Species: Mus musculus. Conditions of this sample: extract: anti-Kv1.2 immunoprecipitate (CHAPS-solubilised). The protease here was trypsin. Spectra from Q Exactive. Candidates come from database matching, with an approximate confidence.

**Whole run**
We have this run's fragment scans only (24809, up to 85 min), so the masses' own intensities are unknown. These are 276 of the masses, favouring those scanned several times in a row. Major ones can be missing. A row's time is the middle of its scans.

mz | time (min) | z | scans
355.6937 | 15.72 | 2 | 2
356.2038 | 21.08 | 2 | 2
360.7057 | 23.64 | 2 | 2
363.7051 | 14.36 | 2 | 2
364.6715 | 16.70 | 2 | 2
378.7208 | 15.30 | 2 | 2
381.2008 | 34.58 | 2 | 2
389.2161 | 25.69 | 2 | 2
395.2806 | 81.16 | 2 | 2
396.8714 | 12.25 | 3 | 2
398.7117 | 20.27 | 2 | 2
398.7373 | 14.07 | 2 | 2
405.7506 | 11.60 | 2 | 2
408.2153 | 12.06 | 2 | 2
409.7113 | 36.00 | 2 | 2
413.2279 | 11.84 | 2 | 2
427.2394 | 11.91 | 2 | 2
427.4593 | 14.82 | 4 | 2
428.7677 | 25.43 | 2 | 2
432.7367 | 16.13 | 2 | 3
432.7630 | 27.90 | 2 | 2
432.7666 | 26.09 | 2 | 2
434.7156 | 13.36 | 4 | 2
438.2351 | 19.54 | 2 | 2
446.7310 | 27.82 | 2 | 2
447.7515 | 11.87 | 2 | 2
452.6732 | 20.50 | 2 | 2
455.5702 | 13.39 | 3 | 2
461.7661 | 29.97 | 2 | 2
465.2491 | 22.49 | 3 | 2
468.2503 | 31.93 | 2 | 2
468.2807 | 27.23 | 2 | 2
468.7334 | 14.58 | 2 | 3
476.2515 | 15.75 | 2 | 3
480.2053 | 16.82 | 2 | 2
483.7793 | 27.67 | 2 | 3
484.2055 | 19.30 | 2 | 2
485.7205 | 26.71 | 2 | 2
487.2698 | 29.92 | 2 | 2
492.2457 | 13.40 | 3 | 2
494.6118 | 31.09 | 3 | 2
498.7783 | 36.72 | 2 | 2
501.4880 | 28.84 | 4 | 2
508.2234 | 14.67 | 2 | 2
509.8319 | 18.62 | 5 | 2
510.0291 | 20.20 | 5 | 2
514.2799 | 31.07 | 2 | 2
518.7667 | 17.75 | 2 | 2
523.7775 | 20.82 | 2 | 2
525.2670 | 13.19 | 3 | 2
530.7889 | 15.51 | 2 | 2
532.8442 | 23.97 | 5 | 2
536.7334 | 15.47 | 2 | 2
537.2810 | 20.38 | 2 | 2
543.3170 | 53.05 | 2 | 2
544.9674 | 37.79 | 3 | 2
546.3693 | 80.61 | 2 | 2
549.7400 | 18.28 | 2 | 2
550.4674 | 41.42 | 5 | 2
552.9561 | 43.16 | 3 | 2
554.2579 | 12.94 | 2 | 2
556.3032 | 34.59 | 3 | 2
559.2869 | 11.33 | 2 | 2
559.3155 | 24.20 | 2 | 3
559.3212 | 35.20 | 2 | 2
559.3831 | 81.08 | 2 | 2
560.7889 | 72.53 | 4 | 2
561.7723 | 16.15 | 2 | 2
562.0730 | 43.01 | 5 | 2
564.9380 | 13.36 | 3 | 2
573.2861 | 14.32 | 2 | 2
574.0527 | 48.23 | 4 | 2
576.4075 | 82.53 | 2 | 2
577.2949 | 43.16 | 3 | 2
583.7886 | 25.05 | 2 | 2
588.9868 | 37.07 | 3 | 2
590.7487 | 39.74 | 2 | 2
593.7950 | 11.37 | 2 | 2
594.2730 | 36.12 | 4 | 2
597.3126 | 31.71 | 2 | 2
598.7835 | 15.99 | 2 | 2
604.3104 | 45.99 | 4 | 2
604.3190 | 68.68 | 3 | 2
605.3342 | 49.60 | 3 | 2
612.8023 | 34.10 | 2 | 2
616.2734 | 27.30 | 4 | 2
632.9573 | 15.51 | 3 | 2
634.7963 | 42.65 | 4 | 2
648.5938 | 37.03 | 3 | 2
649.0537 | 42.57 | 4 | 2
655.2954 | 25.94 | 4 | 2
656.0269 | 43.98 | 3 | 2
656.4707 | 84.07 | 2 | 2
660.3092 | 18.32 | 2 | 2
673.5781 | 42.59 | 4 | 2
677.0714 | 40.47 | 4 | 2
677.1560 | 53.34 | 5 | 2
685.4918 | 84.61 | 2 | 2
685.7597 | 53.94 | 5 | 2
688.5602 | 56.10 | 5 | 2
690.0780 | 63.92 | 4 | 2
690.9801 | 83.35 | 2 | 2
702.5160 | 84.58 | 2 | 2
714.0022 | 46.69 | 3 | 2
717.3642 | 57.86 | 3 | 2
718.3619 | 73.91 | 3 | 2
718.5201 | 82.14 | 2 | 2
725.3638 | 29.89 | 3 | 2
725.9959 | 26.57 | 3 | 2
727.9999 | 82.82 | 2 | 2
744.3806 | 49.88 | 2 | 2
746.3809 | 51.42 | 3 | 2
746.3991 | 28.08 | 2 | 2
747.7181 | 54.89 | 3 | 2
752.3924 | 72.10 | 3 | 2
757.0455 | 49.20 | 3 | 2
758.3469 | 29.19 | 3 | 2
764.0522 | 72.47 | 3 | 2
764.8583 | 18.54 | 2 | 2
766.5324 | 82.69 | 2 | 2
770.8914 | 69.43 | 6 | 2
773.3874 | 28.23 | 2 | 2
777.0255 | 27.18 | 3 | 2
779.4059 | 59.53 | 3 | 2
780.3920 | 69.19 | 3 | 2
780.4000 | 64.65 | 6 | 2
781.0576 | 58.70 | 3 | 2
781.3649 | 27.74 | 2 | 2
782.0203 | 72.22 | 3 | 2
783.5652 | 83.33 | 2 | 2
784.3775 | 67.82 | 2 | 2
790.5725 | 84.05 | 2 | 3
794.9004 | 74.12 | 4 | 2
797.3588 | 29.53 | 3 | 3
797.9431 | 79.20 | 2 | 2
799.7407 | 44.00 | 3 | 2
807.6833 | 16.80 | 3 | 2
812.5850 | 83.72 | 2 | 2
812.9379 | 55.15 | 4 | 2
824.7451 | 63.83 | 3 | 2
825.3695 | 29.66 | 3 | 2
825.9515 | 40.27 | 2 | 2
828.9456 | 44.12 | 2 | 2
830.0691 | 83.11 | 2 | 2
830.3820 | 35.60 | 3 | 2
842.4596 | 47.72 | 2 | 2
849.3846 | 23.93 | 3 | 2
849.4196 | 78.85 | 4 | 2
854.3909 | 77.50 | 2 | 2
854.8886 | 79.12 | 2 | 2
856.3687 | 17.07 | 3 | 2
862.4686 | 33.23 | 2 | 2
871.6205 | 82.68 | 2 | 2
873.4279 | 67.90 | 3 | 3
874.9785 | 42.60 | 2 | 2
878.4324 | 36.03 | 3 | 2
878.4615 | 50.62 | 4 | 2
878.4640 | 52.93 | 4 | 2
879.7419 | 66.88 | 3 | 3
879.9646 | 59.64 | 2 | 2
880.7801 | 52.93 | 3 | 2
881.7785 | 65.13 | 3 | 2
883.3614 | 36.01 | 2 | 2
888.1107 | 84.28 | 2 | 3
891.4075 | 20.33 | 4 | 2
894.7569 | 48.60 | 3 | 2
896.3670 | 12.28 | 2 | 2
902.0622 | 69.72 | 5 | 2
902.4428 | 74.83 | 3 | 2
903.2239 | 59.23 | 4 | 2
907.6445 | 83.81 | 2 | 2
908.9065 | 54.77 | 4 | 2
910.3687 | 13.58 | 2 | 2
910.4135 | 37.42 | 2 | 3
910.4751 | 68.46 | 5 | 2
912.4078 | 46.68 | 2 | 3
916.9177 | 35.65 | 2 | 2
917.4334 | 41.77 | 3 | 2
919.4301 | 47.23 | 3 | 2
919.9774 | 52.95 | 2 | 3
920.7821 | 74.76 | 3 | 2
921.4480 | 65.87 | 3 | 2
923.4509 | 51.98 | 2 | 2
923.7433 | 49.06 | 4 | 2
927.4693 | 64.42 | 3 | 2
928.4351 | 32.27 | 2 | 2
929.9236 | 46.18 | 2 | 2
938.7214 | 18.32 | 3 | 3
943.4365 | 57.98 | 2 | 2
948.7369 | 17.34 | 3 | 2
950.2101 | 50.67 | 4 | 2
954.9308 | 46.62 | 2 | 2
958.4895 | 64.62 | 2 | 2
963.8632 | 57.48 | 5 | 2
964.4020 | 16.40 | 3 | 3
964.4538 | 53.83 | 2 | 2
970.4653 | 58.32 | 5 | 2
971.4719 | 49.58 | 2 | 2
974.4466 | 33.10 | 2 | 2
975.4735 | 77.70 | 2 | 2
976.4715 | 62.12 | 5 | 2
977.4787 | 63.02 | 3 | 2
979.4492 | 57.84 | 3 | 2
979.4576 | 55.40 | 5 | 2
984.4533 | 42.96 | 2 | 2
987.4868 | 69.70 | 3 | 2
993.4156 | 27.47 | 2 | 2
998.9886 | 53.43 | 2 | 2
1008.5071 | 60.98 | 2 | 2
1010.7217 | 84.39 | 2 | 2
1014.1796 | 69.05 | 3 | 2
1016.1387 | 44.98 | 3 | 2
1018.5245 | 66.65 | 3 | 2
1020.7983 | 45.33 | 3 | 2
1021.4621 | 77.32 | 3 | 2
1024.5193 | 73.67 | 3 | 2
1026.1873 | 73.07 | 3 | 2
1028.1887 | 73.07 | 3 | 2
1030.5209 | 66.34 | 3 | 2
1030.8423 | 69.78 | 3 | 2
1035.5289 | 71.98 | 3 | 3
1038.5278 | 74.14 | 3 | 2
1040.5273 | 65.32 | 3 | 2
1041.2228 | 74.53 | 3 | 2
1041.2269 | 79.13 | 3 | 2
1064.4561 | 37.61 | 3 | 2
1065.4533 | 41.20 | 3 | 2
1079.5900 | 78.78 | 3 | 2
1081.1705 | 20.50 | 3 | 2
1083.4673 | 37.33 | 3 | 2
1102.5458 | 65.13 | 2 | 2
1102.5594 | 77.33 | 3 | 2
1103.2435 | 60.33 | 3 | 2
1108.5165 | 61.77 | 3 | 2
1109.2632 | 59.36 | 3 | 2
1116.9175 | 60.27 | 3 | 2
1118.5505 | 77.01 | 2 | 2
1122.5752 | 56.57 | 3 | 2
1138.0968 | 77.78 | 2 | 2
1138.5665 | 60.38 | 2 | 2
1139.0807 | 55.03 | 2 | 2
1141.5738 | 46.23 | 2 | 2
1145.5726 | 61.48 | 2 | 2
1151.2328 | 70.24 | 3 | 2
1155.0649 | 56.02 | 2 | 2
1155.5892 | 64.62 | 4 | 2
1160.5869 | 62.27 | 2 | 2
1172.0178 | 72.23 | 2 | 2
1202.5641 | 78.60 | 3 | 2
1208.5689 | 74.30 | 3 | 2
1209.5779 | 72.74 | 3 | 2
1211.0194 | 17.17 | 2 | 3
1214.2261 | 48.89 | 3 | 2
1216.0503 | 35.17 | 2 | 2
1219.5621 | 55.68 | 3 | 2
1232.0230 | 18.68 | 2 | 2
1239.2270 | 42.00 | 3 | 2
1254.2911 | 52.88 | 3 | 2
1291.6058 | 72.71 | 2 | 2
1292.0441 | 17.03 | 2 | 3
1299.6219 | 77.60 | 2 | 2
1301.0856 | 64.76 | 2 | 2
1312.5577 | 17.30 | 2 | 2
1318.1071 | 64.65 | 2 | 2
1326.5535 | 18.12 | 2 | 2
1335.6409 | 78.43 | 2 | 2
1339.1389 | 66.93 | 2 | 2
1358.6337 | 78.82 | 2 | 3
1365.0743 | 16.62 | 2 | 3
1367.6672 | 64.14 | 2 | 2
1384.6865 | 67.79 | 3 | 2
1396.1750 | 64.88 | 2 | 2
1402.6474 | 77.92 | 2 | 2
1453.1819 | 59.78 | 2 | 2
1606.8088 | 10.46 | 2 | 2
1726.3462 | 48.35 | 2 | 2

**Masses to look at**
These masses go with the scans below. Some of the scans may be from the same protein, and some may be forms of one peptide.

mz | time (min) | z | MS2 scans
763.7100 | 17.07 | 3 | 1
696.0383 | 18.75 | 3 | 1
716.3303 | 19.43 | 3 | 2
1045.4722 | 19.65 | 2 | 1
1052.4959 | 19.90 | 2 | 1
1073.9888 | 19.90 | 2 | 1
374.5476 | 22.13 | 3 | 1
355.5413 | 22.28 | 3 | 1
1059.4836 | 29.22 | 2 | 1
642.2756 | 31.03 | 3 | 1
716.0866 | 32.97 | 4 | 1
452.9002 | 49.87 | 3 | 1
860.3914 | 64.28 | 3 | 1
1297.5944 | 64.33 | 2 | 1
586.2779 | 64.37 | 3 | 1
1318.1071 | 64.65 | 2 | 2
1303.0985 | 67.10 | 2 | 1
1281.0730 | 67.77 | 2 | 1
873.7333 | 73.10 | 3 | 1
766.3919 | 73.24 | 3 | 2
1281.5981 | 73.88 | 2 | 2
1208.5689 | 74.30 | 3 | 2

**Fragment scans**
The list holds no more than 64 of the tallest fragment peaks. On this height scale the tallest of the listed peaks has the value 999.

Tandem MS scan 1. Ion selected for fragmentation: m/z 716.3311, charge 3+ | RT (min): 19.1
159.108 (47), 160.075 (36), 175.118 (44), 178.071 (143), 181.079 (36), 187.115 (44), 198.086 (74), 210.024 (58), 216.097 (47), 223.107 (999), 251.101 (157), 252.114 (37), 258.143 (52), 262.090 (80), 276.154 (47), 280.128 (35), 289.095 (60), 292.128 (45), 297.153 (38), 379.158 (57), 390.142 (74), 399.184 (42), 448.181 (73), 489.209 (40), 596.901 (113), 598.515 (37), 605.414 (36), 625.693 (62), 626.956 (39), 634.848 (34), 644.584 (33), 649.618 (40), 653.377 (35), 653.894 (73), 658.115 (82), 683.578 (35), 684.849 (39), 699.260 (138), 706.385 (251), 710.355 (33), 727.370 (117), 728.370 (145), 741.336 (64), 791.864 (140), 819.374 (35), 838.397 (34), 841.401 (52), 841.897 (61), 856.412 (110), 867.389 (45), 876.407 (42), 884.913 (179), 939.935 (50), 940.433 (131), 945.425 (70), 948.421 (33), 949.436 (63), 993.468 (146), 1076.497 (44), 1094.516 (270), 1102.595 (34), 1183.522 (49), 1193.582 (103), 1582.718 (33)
Candidates, best first:
1. SYQSVTC(+57.02)QVTHEGH(+57.02)TVEK, probability 70%
Fragment ions:
internal QS-H2O: 198.09
internal QS: 216.10
a(2): 223.11
b(2): 251.10
y(2)-H2O: 258.14
y(2): 276.15
internal C(+57.02)Q: 289.10
internal YQ: 292.13
b(3): 379.16
internal TC(+57.02)Q: 390.14
b(4)-H2O: 448.18
internal VTC(+57.02)Q: 489.21
y(6): 727.37
y(12)++: 741.34
y(13)++: 791.86
y(7)-H2O: 838.40
y(14)++: 841.40
y(14)++ 13C: 841.90
y(7): 856.41
y(15)-NH3++: 876.41
y(15)++: 884.91
y(16)-H2O++: 939.94
y(16)-NH3++: 940.43
y(8): 993.47
y(9)-H2O: 1076.50
y(9): 1094.52
y(10): 1193.58
y(13): 1582.72

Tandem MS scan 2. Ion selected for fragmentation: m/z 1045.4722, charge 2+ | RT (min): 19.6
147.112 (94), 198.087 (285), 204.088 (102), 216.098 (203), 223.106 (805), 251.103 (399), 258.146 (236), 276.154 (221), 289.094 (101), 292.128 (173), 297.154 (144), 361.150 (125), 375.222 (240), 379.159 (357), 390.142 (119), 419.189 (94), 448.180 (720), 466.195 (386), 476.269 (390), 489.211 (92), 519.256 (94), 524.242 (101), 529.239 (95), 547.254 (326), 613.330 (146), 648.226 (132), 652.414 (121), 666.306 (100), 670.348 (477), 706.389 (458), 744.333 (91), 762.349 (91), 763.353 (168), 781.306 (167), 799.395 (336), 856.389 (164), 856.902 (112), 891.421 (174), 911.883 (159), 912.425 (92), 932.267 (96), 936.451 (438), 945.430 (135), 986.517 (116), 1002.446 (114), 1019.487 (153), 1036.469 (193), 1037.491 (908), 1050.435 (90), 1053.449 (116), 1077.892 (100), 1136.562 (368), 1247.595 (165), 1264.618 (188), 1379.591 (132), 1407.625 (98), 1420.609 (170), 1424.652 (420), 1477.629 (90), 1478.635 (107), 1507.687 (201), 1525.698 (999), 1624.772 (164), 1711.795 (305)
Candidates, best first:
1. SYQSVTC(+57.02)QVTHEGHTVEK, probability 90%
Fragment ions:
y(1): 147.11
internal QS-H2O: 198.09
internal QS: 216.10
a(2): 223.11
b(2): 251.10
y(2)-H2O: 258.15
y(2): 276.15
internal C(+57.02)Q: 289.09
internal YQ: 292.13
b(3)-H2O: 361.15
y(3): 375.22
b(3): 379.16
internal TC(+57.02)Q: 390.14
b(4)-H2O: 448.18
b(4): 466.20
y(4): 476.27
internal VTC(+57.02)Q: 489.21
y(9)++: 519.26
b(5)-H2O: 547.25
y(5): 613.33
b(6): 666.31
y(6): 670.35
y(13)++: 763.35
y(7): 799.40
y(8): 936.45
y(9)-H2O: 1019.49
parent-H2O++: 1036.47
y(9): 1037.49
y(10): 1136.56
y(11)-NH3: 1247.60
y(11): 1264.62
y(12)-NH3: 1407.63
b(12): 1420.61
y(12): 1424.65
b(13): 1477.63
b(13) 13C: 1478.64
y(13)-H2O: 1507.69
y(13): 1525.70
y(14): 1624.77
y(15): 1711.80

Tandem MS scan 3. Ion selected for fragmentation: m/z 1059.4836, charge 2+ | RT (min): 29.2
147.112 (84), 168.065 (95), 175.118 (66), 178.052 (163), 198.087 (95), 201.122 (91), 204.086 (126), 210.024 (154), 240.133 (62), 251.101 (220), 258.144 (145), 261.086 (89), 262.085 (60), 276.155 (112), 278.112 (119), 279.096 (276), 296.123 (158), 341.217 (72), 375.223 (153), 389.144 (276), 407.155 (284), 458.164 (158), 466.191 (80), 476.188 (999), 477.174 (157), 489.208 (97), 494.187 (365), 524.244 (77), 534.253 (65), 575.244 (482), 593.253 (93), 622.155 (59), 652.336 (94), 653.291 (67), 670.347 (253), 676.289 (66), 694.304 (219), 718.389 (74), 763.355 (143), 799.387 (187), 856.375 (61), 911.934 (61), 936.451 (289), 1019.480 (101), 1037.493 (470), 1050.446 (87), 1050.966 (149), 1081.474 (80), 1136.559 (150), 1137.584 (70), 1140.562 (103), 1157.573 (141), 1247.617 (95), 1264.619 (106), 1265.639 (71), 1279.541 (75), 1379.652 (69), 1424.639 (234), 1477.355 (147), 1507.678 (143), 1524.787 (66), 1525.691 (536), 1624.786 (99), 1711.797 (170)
Compared with scan 2, the neutral mass is about 28.02 Da heavier. Recurring here: that scan's y(9), y(10), y(11), y(12), y(13), y(13)++, y(14) and y(15).
Candidates, best first:
1. (+27.99)-SYQSVTC(+57.02)QVTHEGHTVEK, probability 80%
2. S(+27.99)YQSVTC(+57.02)QVTHEGHTVEK, probability 10%
Fragment ions (best match):
y(1): 147.11
internal VT: 201.12
a(2): 251.10
y(2)-H2O: 258.14
b(2)-H2O: 261.09
internal TC(+57.02): 262.09
y(2): 276.16
b(2): 279.10
y(3): 375.22
b(3)-H2O: 389.14
b(3): 407.16
a(4): 466.19
internal VTC(+57.02)Q: 489.21
b(4): 494.19
b(5)-H2O: 575.24
b(5): 593.25
y(6)-H2O: 652.34
y(6): 670.35
b(6)-H2O: 676.29
b(6): 694.30
y(13)++: 763.36
y(7): 799.39
y(16)-NH3++: 911.93
y(8): 936.45
y(9)-H2O: 1019.48
y(9): 1037.49
parent-NH3++: 1050.97
b(9): 1081.47
y(10): 1136.56
y(11)-NH3: 1247.62
y(11): 1264.62
y(12): 1424.64
y(13)-H2O: 1507.68
y(13): 1525.69
y(14): 1624.79
y(15): 1711.80

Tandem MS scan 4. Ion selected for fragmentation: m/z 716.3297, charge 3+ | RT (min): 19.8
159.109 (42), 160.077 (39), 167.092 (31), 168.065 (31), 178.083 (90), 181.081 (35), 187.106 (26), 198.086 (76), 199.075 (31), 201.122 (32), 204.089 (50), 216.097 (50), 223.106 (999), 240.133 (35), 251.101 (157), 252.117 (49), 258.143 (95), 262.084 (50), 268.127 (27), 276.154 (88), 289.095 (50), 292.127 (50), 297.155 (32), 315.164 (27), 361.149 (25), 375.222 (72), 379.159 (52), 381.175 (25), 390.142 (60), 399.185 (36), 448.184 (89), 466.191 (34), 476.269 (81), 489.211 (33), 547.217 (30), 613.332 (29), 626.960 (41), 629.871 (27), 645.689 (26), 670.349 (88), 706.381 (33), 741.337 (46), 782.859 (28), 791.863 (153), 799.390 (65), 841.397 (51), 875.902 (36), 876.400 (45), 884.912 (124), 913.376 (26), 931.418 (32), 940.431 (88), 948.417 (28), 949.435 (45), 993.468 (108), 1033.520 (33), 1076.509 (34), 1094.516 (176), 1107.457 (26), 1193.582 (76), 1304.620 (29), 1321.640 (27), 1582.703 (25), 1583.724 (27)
Relative to scan 2, this peptide measures about 57.04 Da heavier. Shared peaks include that scan's b(3), b(4), y(2), y(3), y(4), y(5), y(6) and y(7). Shifted by that mass, divided by the ion's charge: that scan's y(8) to 993.47, y(9) to 1094.52, y(10) to 1193.58, y(11) to 1321.64, y(13)++ to 791.86.
Candidates, best first:
1. SYQSVTC(+57.02)QVTH(+57.02)EGHTVEK, probability 75%
Fragment ions:
internal SV: 187.11
internal QS-H2O: 198.09
internal VT: 201.12
internal QS: 216.10
a(2): 223.11
b(2): 251.10
y(2)-H2O: 258.14
internal TC(+57.02): 262.08
y(2): 276.15
internal C(+57.02)Q: 289.10
internal YQ: 292.13
internal QSV-H2O: 297.16
internal QSV: 315.16
b(3)-H2O: 361.15
y(3): 375.22
b(3): 379.16
internal TC(+57.02)Q: 390.14
b(4)-H2O: 448.18
b(4): 466.19
y(4): 476.27
internal VTC(+57.02)Q: 489.21
y(5): 613.33
y(6): 670.35
y(12)++: 741.34
y(13)-H2O++: 782.86
y(13)++: 791.86
y(7): 799.39
y(14)++: 841.40
y(15)-H2O++: 875.90
y(15)-NH3++: 876.40
y(15)++: 884.91
y(16)-NH3++: 940.43
y(8): 993.47
y(9)-H2O: 1076.51
y(9): 1094.52
y(10): 1193.58
y(11)-NH3: 1304.62
y(11): 1321.64

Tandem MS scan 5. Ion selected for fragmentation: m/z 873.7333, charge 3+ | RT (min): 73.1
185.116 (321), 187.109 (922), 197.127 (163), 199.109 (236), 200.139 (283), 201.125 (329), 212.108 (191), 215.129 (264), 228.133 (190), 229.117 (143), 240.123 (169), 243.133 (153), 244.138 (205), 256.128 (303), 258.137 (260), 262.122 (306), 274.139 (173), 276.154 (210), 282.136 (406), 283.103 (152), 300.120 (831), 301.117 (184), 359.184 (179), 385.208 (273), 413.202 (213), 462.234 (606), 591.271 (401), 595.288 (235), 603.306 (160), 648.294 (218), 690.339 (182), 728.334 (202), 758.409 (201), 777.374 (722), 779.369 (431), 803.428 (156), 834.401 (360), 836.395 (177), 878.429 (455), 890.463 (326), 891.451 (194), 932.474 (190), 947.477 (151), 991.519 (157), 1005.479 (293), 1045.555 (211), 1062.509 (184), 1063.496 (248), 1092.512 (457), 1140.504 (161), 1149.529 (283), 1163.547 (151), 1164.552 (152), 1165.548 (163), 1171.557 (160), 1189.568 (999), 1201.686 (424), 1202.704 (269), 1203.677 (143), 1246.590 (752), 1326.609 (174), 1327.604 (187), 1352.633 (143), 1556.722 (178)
Candidates, best first: unidentified

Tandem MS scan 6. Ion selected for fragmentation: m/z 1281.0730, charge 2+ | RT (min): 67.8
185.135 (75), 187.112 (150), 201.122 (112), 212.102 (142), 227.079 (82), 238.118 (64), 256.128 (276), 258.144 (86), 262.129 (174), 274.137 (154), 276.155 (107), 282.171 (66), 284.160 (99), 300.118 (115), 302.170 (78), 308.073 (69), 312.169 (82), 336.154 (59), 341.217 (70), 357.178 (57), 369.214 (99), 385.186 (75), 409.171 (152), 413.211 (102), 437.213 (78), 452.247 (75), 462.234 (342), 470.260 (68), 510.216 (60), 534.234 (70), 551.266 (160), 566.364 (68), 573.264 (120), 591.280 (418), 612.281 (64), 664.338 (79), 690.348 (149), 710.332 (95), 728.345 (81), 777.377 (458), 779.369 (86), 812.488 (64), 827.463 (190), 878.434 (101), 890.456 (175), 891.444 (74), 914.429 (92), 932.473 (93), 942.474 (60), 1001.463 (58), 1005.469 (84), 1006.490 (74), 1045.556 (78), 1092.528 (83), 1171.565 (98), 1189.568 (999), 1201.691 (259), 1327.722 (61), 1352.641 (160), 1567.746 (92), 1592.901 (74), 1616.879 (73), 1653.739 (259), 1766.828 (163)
Candidates, best first:
1. SVSLTC(+57.02)M(+15.99)IN(-17.03)GFYPSDISVEWEK, probability 70%
Fragment ions:
internal SL: 201.12
b(3)-H2O: 256.13
y(2)-H2O: 258.14
b(3): 274.14
y(2): 276.16
internal SLT-H2O: 284.16
internal PSD: 300.12
internal SLT: 302.17
internal C(+57.02)M(+15.99): 308.07
b(4)-H2O: 369.21
y(3): 462.23
b(5)-H2O: 470.26
y(4)-H2O: 573.26
y(4): 591.28
y(5): 690.35
y(6): 777.38
y(7): 890.46
y(8): 1005.47
y(9): 1092.53
y(10)-H2O: 1171.57
y(10): 1189.57
y(11): 1352.64
y(14): 1653.74
y(15): 1766.83

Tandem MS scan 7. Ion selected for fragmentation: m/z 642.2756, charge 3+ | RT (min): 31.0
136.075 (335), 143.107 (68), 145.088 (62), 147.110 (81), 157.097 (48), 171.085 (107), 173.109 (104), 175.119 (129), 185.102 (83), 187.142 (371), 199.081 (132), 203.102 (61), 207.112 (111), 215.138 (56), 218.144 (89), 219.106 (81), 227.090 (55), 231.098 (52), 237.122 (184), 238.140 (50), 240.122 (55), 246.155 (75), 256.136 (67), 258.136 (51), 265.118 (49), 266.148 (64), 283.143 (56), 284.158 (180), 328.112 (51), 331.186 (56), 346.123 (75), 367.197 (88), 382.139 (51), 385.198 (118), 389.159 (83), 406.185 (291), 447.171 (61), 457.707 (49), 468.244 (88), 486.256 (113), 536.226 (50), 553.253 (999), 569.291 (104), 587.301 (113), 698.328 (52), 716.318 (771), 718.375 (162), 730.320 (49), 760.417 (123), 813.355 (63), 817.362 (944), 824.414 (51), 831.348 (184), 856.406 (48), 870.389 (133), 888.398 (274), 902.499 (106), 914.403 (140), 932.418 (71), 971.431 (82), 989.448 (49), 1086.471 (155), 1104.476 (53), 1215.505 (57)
Candidates, best first:
1. MNSLQTDDTAMYFC(+57.02)AR picked at isotope +1, probability 85%
2. MN(+0.98)SLQTDDTAMYFC(+57.02)AR, probability 5%
Source protein: Heavy chain variable region (A2NVV7)
Fragment ions (best match):
imm Y: 136.08
y(1): 175.12
y(2): 246.16
y(3)-NH3: 389.16
y(3): 406.19
y(4)-NH3: 536.23
y(4): 553.25
y(5): 716.32
y(14)-NH3++: 831.35

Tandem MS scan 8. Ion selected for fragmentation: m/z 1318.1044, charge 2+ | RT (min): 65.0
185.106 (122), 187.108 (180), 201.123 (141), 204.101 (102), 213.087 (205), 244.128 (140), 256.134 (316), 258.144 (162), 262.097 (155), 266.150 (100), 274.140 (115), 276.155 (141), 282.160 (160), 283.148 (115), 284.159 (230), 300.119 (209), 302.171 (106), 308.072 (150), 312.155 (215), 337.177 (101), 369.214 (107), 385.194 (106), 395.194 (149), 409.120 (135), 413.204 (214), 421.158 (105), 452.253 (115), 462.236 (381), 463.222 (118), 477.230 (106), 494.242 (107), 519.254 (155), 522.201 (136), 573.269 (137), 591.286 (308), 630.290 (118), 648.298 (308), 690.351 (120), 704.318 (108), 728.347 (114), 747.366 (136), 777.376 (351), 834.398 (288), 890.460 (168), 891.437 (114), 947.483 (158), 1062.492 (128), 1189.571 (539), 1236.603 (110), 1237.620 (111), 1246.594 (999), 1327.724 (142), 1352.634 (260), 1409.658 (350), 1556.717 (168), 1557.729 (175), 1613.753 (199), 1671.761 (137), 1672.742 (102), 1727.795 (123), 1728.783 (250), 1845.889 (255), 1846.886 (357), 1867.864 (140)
Candidates, best first:
1. SVSLTC(+57.02)M(+15.99)INGFYPSD(+57.02)ISVEWEK, probability 60%
2. SVSLTC(+57.02)M(+15.99)INGFYPSDISVE(+57.02)WEK, probability 10%
Fragment ions (best match):
b(2): 187.11
internal SL: 201.12
b(3)-H2O: 256.13
y(2)-H2O: 258.14
b(3): 274.14
y(2): 276.16
internal SLT-H2O: 284.16
internal SLT: 302.17
internal C(+57.02)M(+15.99): 308.07
b(4)-H2O: 369.21
internal TC(+57.02)M(+15.99): 409.12
internal C(+57.02)M(+15.99)I: 421.16
y(3): 462.24
internal LTC(+57.02)M(+15.99): 522.20
y(4)-H2O: 573.27
y(4): 591.29
b(6)-H2O: 630.29
b(6): 648.30
y(5): 690.35
y(6): 777.38
y(7): 890.46
y(8): 1062.49
y(10): 1246.59
y(11): 1409.66
y(12): 1556.72
y(12) 13C: 1557.73
y(13): 1613.75
y(14): 1727.80

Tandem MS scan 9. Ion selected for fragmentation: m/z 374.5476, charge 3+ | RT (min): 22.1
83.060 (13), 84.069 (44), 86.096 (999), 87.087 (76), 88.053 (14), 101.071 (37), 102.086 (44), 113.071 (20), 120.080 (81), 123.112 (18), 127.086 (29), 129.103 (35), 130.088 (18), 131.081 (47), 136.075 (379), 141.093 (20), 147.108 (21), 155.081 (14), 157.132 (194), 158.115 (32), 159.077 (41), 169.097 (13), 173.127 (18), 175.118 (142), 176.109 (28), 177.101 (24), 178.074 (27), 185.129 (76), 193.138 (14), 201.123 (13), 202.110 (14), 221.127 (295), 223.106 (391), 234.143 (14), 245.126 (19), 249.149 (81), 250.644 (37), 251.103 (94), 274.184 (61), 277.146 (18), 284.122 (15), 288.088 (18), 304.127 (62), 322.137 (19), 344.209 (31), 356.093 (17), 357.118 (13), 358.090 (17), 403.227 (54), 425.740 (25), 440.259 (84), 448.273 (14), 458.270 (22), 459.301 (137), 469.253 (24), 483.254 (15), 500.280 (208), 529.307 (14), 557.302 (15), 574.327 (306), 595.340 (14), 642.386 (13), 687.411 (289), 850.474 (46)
Candidates, best first:
1. LASYLDK(+57.02)VR, probability 85%
Source protein: Keratin, type I cytoskeletal 10 (KRT10, P13645, Homo sapiens) (or a close relative), a common contaminant
Fragment ions:
imm L/I: 86.10
internal AS-CO: 131.08
imm Y: 136.08
a(2): 157.13
internal AS: 159.08
y(1): 175.12
b(2): 185.13
internal SY-CO: 223.11
internal SY: 251.10
y(2): 274.18
internal ASY-H2O: 304.13
internal ASY: 322.14
y(5)++: 344.21
y(6)++: 425.74
y(3): 459.30
y(7)++: 469.25
y(4)-NH3: 557.30
y(4): 574.33
y(5): 687.41
y(6): 850.47

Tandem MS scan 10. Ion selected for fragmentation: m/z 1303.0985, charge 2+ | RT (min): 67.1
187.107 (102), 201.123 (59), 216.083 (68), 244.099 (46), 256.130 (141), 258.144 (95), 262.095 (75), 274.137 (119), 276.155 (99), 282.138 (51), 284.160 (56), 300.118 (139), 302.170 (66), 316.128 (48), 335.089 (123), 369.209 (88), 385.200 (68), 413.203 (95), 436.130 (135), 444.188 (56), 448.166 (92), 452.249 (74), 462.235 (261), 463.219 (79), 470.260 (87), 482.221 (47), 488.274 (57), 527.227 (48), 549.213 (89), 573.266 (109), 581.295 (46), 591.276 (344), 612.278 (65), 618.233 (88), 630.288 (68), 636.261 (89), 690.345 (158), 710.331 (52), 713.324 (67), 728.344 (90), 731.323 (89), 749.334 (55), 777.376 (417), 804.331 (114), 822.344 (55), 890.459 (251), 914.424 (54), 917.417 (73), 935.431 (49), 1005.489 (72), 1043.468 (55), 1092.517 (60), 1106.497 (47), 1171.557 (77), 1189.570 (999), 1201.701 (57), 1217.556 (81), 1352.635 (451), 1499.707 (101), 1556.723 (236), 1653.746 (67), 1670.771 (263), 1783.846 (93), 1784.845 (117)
Candidates, best first: unassigned

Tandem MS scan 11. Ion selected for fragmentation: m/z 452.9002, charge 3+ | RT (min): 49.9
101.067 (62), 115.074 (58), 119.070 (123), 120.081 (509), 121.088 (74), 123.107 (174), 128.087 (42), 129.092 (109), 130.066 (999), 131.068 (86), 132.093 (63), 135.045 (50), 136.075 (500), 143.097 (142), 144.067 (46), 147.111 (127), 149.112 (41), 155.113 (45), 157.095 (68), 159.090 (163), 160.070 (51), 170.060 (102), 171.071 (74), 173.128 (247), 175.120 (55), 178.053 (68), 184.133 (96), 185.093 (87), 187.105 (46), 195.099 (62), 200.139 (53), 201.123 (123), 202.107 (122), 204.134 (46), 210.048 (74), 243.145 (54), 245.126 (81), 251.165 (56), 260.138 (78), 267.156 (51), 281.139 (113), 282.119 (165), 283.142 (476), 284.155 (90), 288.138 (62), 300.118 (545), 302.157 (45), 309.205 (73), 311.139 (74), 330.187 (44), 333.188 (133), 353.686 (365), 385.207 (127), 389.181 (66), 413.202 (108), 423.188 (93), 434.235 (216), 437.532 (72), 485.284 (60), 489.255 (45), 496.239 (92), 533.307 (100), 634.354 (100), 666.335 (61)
Candidates, best first:
1. FYPSDITVTWK, probability 99%
Fragment ions:
imm F: 120.08
imm Y: 136.08
y(1): 147.11
imm W: 159.09
y(4)++: 267.16
a(2): 283.14
internal PSD: 300.12
b(2): 311.14
y(2): 333.19
internal PSDI: 413.20
y(3): 434.24
y(4): 533.31
y(5): 634.35

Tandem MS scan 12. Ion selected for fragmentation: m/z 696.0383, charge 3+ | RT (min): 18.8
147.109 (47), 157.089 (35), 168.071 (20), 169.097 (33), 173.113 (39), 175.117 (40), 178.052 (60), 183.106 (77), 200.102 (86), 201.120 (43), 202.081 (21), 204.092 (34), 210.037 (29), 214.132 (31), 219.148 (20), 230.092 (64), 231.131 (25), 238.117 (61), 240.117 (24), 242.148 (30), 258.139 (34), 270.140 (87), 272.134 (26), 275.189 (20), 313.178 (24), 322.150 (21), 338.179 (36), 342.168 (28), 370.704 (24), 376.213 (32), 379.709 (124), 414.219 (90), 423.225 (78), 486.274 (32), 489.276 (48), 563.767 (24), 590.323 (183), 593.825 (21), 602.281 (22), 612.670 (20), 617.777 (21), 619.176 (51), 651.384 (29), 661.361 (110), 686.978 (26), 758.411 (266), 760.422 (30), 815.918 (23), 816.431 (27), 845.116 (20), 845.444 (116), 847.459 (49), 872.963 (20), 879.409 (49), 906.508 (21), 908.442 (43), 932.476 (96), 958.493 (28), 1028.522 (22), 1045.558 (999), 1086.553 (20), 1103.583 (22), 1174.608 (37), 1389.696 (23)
Candidates, best first:
1. AAAQLLQSQAQQSGAQQTKK picked at isotope +1, probability 65%
2. AAAQLLQ(+0.98)SQAQQSGAQQTKK, probability 20%
Source protein: Septin-11 (Septin11, Q8C1B7)
Fragment ions (best match):
y(1): 147.11
b(4): 342.17
y(7): 760.42
y(15)++: 815.92
y(8): 847.46
y(9)-NH3: 958.49
y(10)-NH3: 1086.55
y(10): 1103.58
y(11): 1174.61
y(13): 1389.70

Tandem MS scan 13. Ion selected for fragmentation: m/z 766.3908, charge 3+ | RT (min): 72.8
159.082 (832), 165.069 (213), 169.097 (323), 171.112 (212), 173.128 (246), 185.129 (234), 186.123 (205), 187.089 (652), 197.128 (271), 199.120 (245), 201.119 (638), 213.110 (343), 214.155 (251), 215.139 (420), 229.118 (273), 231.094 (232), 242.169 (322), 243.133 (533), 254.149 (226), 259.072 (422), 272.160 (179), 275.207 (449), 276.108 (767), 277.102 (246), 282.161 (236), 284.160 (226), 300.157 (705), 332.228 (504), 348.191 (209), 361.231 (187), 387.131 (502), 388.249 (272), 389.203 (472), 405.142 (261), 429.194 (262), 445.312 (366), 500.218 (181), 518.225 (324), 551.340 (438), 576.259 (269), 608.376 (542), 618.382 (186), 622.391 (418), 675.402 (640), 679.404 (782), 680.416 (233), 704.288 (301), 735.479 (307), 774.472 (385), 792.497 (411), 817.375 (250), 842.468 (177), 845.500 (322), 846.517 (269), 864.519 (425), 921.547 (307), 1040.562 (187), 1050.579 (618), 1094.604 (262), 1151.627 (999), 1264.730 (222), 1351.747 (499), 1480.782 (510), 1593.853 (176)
Candidates, best first:
1. ADLEM(+15.99)QIESLTEELAYLK(+57.02)K, probability 45%
2. ADLEM(+15.99)QIESLTEELAYLKK(+57.02), probability 30%
Source protein: Keratin, type I cytoskeletal 10 (KRT10, P13645, Homo sapiens) (or a close relative), a common contaminant, if the peptide is right
Fragment ions (best match):
a(3): 272.16
b(3): 300.16
y(2): 332.23
internal LAY: 348.19
internal EM(+15.99)Q-H2O: 387.13
internal EM(+15.99)Q: 405.14
b(4): 429.19
y(3): 445.31
internal LEM(+15.99)Q: 518.23
y(4): 608.38
y(5): 679.40
b(6): 704.29
y(6): 792.50
b(7): 817.38
y(7): 921.55
y(8): 1050.58
y(9): 1151.63
y(10): 1264.73
y(11): 1351.75
y(12): 1480.78
y(13): 1593.85

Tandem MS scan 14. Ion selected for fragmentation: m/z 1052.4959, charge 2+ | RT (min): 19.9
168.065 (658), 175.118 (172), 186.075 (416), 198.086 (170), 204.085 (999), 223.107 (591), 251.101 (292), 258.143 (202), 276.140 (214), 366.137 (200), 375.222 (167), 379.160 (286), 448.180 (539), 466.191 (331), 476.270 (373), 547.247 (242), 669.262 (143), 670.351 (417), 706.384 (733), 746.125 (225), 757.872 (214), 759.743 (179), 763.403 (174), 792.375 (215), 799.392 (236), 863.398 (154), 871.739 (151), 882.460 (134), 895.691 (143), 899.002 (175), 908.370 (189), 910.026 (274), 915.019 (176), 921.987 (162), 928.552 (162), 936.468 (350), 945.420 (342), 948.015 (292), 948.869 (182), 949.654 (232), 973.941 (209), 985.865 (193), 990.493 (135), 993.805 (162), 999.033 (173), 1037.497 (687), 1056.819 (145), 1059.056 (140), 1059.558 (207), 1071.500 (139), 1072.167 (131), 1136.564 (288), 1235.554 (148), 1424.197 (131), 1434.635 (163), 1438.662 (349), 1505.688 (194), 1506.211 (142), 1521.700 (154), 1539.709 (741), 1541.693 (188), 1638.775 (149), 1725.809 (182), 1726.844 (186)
Compared with scan 2, this peptide measures about 14.05 Da heavier. The peaks in common include scan 2's b(3), b(4), y(3), y(4), y(6), y(7), y(9) and y(10). Moved by the same mass: that scan's b(12) to 1434.64, y(15) to 1725.81.
Candidates, best first:
1. SYQSVTC(+71.04)QVTHEGHTVEK, probability 75%
Fragment ions:
a(2): 223.11
b(2): 251.10
y(2)-H2O: 258.14
y(3): 375.22
b(3): 379.16
b(4)-H2O: 448.18
b(4): 466.19
y(4): 476.27
b(5)-H2O: 547.25
y(6): 670.35
y(7): 799.39
y(15)++: 863.40
y(9): 1037.50
y(10): 1136.56
b(12): 1434.64
y(12): 1438.66
y(13)-H2O: 1521.70
y(13): 1539.71
y(14): 1638.78
y(15): 1725.81

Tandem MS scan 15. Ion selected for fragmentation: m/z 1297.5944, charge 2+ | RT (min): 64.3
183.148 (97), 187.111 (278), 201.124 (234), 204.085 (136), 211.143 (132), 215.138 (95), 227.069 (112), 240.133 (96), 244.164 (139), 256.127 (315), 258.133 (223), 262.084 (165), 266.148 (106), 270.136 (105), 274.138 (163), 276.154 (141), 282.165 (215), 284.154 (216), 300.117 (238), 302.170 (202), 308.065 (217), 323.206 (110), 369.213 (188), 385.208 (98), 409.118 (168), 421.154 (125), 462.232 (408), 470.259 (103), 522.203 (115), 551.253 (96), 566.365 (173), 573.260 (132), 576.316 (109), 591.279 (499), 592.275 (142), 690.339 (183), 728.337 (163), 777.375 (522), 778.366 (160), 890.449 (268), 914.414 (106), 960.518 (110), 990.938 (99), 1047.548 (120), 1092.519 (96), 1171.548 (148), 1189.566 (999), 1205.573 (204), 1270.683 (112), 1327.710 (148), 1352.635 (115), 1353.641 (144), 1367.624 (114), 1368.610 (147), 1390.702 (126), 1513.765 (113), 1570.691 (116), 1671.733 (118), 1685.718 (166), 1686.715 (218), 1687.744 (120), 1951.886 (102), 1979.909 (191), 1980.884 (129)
Candidates, best first: not identified

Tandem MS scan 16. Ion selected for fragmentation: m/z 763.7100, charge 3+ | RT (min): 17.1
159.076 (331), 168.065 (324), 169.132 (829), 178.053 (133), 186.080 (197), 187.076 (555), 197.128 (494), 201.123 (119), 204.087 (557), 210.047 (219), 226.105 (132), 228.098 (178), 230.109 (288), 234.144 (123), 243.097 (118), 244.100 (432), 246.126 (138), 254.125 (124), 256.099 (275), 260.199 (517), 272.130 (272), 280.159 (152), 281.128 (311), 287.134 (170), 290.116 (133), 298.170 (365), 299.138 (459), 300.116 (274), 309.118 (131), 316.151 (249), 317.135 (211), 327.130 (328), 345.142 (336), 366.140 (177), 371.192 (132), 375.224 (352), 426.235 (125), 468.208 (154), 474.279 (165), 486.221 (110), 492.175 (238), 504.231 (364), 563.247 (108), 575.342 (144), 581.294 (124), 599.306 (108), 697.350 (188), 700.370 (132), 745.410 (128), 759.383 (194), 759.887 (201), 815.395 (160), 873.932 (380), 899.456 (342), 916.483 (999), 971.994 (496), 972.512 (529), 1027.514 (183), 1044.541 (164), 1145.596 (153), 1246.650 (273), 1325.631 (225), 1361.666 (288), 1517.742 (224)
Candidates, best first:
1. GLLEETQRKDEEVETLQDR picked at isotope +1, probability 25%
Source protein: Centrosomal protein of 128 kDa (Cep128, Q8BI22), if the peptide is right
Fragment ions:
y(12)++: 759.38
y(12)++ 13C: 759.89
y(14)++: 873.93
y(11): 1361.67
y(12): 1517.74

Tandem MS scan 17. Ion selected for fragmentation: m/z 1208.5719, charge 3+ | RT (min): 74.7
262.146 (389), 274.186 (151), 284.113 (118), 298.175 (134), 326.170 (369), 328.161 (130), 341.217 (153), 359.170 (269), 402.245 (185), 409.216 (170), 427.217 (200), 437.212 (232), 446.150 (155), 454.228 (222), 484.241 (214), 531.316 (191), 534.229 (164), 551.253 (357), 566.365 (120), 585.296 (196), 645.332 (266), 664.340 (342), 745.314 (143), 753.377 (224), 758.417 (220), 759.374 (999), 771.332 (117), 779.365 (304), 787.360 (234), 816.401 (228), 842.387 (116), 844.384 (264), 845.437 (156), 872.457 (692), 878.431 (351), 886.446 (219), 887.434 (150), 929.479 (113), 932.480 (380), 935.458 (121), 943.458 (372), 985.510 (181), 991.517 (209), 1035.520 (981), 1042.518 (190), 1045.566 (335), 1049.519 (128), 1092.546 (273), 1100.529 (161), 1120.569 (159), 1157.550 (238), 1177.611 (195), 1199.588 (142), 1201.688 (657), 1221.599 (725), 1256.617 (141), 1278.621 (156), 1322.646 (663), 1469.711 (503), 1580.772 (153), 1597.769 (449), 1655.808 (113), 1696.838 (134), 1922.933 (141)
Candidates, best first:
1. TPE(+57.02)VTC(+57.02)VVVDVSQDDPEVQFTWYINNEQVR, probability 50%
2. (+57.02)-TPEVTC(+57.02)VVVDVSQDDPEVQFTWYINNEQVR, probability 15%
Fragment ions (best match):
y(2): 274.19
internal PEV: 326.17
y(3): 402.25
internal SQDD: 446.15
internal PEVQ: 454.23
b(4): 484.24
y(5): 645.33
b(6): 745.31
y(6): 759.37
b(7): 844.38
y(7): 872.46
b(8): 943.46
y(8): 1035.52
b(9): 1042.52
b(10): 1157.55
y(9): 1221.60
b(11): 1256.62
y(10): 1322.65
y(11): 1469.71
y(12): 1597.77
y(13): 1696.84
y(15): 1922.93

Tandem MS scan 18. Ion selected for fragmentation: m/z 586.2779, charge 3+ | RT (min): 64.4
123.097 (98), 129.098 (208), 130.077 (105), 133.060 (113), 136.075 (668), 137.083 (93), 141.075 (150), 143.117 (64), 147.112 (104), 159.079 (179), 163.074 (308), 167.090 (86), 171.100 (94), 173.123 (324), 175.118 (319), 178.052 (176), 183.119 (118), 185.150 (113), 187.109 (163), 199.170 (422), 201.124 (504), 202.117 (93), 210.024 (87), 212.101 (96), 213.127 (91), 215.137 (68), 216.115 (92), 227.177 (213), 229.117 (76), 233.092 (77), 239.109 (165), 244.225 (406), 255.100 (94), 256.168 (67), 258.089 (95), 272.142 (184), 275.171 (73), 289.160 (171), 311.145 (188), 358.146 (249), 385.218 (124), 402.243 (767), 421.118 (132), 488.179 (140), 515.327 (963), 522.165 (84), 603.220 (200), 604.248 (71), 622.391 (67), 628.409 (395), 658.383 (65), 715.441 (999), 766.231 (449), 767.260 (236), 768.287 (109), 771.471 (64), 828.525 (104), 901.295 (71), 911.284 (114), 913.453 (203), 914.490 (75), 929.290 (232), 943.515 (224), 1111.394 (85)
Candidates, best first:
1. M(+31.99)PC(+57.02)TEDYLSLILNR, probability 90%
Source protein: Albumin (ALB, P02769, Bos taurus), a common contaminant
Fragment ions:
imm Y: 136.08
y(1): 175.12
internal LS: 201.12
a(2): 233.09
internal PC(+57.02): 258.09
y(2): 289.16
y(3)-NH3: 385.22
y(3): 402.24
b(3): 421.12
internal PC(+57.02)TE: 488.18
y(4): 515.33
b(4): 522.17
y(5): 628.41
y(6): 715.44
b(6): 766.23
y(7): 828.53
a(7): 901.30
b(7)-H2O: 911.28
b(7): 929.29
b(9)-H2O: 1111.39

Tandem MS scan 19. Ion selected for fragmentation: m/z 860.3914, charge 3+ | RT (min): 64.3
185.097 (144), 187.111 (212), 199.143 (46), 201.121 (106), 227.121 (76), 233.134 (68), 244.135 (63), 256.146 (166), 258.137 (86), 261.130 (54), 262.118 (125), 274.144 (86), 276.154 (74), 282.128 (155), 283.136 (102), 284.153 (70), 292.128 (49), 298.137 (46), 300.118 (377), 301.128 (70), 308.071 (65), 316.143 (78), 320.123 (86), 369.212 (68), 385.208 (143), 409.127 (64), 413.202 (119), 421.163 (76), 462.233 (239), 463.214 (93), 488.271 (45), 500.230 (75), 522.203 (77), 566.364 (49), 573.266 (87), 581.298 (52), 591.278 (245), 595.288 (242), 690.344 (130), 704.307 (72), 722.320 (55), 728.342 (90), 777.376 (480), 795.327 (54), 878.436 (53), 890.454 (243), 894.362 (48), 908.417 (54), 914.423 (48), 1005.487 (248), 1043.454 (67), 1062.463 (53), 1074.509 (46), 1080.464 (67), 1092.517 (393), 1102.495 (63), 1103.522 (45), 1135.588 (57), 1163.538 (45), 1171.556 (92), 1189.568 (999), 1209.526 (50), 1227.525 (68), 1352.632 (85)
Candidates, best first:
1. SVSLTC(+57.02)M(+15.99)IN(+0.98)GFYPSDISVEWEK, probability 95%
Fragment ions:
internal SL: 201.12
y(2): 276.15
internal PSD: 300.12
internal C(+57.02)M(+15.99): 308.07
internal N(+0.98)GF: 320.12
b(4)-H2O: 369.21
internal PSDI: 413.20
y(3): 462.23
b(5): 488.27
internal PSDIS: 500.23
internal LTC(+57.02)M(+15.99): 522.20
y(4)-H2O: 573.27
y(4): 591.28
y(10)++: 595.29
y(5): 690.34
y(6): 777.38
b(7): 795.33
y(7): 890.45
b(8): 908.42
y(8): 1005.49
b(10)-H2O: 1062.46
y(9)-H2O: 1074.51
b(10): 1080.46
y(9): 1092.52
b(11)-CH4SO: 1163.54
y(10)-H2O: 1171.56
y(10): 1189.57
b(11)-H2O: 1209.53
b(11): 1227.53
y(11): 1352.63

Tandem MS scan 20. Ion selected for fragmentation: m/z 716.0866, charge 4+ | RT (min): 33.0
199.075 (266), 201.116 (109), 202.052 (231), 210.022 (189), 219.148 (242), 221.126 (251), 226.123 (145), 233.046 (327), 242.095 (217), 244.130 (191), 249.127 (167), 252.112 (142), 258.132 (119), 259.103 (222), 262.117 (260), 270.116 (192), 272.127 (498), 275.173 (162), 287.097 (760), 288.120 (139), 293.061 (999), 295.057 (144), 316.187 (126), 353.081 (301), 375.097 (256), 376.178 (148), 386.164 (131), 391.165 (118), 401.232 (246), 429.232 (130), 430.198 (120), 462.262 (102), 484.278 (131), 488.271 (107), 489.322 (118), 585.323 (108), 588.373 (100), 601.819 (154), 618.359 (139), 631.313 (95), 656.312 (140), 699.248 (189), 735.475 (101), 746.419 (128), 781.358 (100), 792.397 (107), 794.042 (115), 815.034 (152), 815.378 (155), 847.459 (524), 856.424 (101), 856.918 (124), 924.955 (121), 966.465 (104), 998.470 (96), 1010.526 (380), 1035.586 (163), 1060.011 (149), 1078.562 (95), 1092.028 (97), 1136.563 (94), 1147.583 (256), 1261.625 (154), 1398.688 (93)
Candidates, best first:
1. GDVFTC(+57.02)SVM(+15.99)HEALHNHYTQK(+27.99)SISR, probability 80%
Fragment ions:
a(3): 244.13
b(3): 272.13
y(4): 462.26
y(5): 618.36
y(10)++: 631.31
y(6): 746.42
y(19)+++: 781.36
y(20)+++: 815.03
y(7): 847.46
y(14)++: 856.42
y(15)++: 924.96
y(16)++: 998.47
y(8): 1010.53
y(9): 1147.58
y(10): 1261.63
y(11): 1398.69

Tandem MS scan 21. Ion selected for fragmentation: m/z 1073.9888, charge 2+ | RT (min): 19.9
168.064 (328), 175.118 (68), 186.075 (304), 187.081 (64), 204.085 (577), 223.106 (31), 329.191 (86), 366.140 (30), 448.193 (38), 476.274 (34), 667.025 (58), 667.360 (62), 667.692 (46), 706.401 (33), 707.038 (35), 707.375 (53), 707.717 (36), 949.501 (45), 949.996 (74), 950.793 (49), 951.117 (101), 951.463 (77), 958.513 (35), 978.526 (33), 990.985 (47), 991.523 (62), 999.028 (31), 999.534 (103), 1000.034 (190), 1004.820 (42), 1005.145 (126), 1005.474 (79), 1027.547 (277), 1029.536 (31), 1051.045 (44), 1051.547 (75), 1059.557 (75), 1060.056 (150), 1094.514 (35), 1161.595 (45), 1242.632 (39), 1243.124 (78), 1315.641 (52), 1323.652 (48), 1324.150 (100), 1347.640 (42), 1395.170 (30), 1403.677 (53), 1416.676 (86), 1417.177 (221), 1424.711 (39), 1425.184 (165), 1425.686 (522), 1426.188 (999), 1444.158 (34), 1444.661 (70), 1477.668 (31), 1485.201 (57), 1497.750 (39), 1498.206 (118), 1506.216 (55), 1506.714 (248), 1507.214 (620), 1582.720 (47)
Candidates, best first:
1. SYQSVTC(+57.02)QVTH(+57.02)EGHTVEK, probability 10%
2. SYQSVTC(+57.02)QVTHEGH(+57.02)TVEK, probability 10%
3. SYQSVTC(+57.02)QVTHE(+57.02)GHTVEK, probability 10%
Fragment ions (best match):
a(2): 223.11
y(4): 476.27
y(9): 1094.51
y(13): 1582.72

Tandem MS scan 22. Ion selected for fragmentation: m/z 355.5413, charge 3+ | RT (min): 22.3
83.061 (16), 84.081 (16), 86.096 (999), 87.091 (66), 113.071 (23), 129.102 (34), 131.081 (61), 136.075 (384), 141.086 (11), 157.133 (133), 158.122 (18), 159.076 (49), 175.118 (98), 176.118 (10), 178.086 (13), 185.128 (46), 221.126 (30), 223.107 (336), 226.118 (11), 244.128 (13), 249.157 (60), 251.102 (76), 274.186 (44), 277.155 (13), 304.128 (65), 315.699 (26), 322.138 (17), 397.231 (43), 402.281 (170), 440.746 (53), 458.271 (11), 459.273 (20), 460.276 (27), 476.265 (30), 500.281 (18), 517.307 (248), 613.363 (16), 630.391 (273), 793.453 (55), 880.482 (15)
Compared with scan 9, this peptide measures about 57.02 Da lighter. The peaks in common include that scan's b(2), y(1) and y(2). Moved by the same mass, divided by the ion's charge: scan 9's y(3) to 402.28, y(4) to 517.31, y(5) to 630.39, y(5)++ to 315.70, y(6) to 793.45.
Candidates, best first:
1. LASYLDKVR, probability 99%
Source protein: Keratin, type I cytoskeletal 10 (KRT10, P13645, Homo sapiens) (or a close relative), a common contaminant
Fragment ions:
imm K-NH3: 84.08
imm L/I: 86.10
internal AS-CO: 131.08
imm Y: 136.08
a(2): 157.13
internal AS: 159.08
y(1): 175.12
b(2): 185.13
internal SY-CO: 223.11
internal DK: 244.13
internal YL-CO: 249.16
internal SY: 251.10
y(2): 274.19
internal YL: 277.16
internal ASY-H2O: 304.13
y(5)++: 315.70
internal ASY: 322.14
y(6)++: 397.23
y(3): 402.28
y(7)++: 440.75
y(8)++: 476.27
y(4)-NH3: 500.28
y(4): 517.31
y(5)-NH3: 613.36
y(5): 630.39
y(6): 793.45
y(7): 880.48

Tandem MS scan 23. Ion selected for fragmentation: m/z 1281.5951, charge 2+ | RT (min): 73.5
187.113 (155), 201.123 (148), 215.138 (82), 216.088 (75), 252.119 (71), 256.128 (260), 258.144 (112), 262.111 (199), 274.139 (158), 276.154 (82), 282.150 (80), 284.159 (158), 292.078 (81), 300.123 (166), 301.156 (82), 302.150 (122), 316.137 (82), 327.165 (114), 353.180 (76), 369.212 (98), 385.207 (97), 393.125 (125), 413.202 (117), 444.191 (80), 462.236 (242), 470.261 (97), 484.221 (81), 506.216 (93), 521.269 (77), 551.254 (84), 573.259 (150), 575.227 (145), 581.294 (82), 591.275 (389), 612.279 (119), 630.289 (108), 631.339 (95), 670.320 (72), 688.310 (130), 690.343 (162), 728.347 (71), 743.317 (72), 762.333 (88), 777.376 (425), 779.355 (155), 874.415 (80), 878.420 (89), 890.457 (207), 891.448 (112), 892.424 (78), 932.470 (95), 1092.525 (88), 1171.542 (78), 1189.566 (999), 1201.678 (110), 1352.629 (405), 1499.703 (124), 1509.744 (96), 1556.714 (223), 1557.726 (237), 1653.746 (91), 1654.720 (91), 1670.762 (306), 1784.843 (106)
Compared with scan 19, the neutral mass is about 16.98 Da lighter. Recurring here: scan 19's y(3), y(4), y(5), y(6), y(7), y(9), y(10) and y(11).
Candidates, best first:
1. SVSLTC(+57.02)MINGFYPSDISVEWEK, probability 99%
Fragment ions:
internal SL: 201.12
internal LT: 215.14
b(3)-H2O: 256.13
y(2)-H2O: 258.14
b(3): 274.14
y(2): 276.15
internal C(+57.02)M: 292.08
b(4)-H2O: 369.21
internal TC(+57.02)M: 393.13
internal PSDI: 413.20
y(3): 462.24
b(5)-H2O: 470.26
y(4)-H2O: 573.26
y(4): 591.28
b(6)-H2O: 630.29
y(5): 690.34
y(6): 777.38
b(8)-H2O: 874.42
y(7): 890.46
b(8): 892.42
y(9): 1092.53
y(10): 1189.57
y(11): 1352.63
y(12): 1499.70
y(13): 1556.71
y(13) 13C: 1557.73
y(14)-NH3: 1653.75
b(15)-H2O: 1654.72
y(14): 1670.76

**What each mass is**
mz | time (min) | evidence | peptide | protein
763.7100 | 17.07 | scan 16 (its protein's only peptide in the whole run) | GLLEETQRKDEEVETLQDR picked at isotope +1 (only a guess) | Cep128, if the peptide is right (rests on one peptide)
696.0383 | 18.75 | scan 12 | AAAQLLQSQAQQSGAQQTKK picked at isotope +1 (uncertain) | Septin11
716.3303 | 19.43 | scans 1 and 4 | SYQSVTC(+57.02)QVTH(+57.02)EGHTVEK (uncertain) | -
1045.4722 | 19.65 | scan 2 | SYQSVTC(+57.02)QVTHEGHTVEK | -
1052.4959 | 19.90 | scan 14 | SYQSVTC(+71.04)QVTHEGHTVEK (uncertain) | -
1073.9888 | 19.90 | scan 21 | SYQSVTC(+57.02)QVTH(+57.02)EGHTVEK (only a guess) | -
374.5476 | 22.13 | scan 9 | LASYLDK(+57.02)VR | KRT10 of Homo sapiens (or a close relative), a contaminant
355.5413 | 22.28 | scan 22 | LASYLDKVR | KRT10 of Homo sapiens (or a close relative), a contaminant
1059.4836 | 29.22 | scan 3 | (+27.99)-SYQSVTC(+57.02)QVTHEGHTVEK (site uncertain) | -
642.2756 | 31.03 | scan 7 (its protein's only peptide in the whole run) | MNSLQTDDTAMYFC(+57.02)AR picked at isotope +1 | Heavy chain variable region (A2NVV7) (rests on one peptide)
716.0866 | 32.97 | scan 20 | GDVFTC(+57.02)SVM(+15.99)HEALHNHYTQK(+27.99)SISR (uncertain) | -
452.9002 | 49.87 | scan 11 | FYPSDITVTWK | -
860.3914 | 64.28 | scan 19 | SVSLTC(+57.02)M(+15.99)IN(+0.98)GFYPSDISVEWEK | -
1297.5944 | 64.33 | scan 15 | unknown | -
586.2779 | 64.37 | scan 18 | M(+31.99)PC(+57.02)TEDYLSLILNR | ALB of Bos taurus, a contaminant
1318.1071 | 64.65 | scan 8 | SVSLTC(+57.02)M(+15.99)INGFYPSD(+57.02)ISVEWEK (uncertain) | -
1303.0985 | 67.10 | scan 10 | unknown | -
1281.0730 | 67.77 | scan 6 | SVSLTC(+57.02)M(+15.99)IN(-17.03)GFYPSDISVEWEK (uncertain) | -
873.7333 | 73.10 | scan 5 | unknown | -
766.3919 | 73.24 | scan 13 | ADLEM(+15.99)QIESLTEELAYLK(+57.02)K (only a guess) | KRT10 of Homo sapiens (or a close relative), a contaminant, if the peptide is right
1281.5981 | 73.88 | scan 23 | SVSLTC(+57.02)MINGFYPSDISVEWEK | -
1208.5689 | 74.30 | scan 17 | TPE(+57.02)VTC(+57.02)VVVDVSQDDPEVQFTWYINNEQVR (uncertain) | -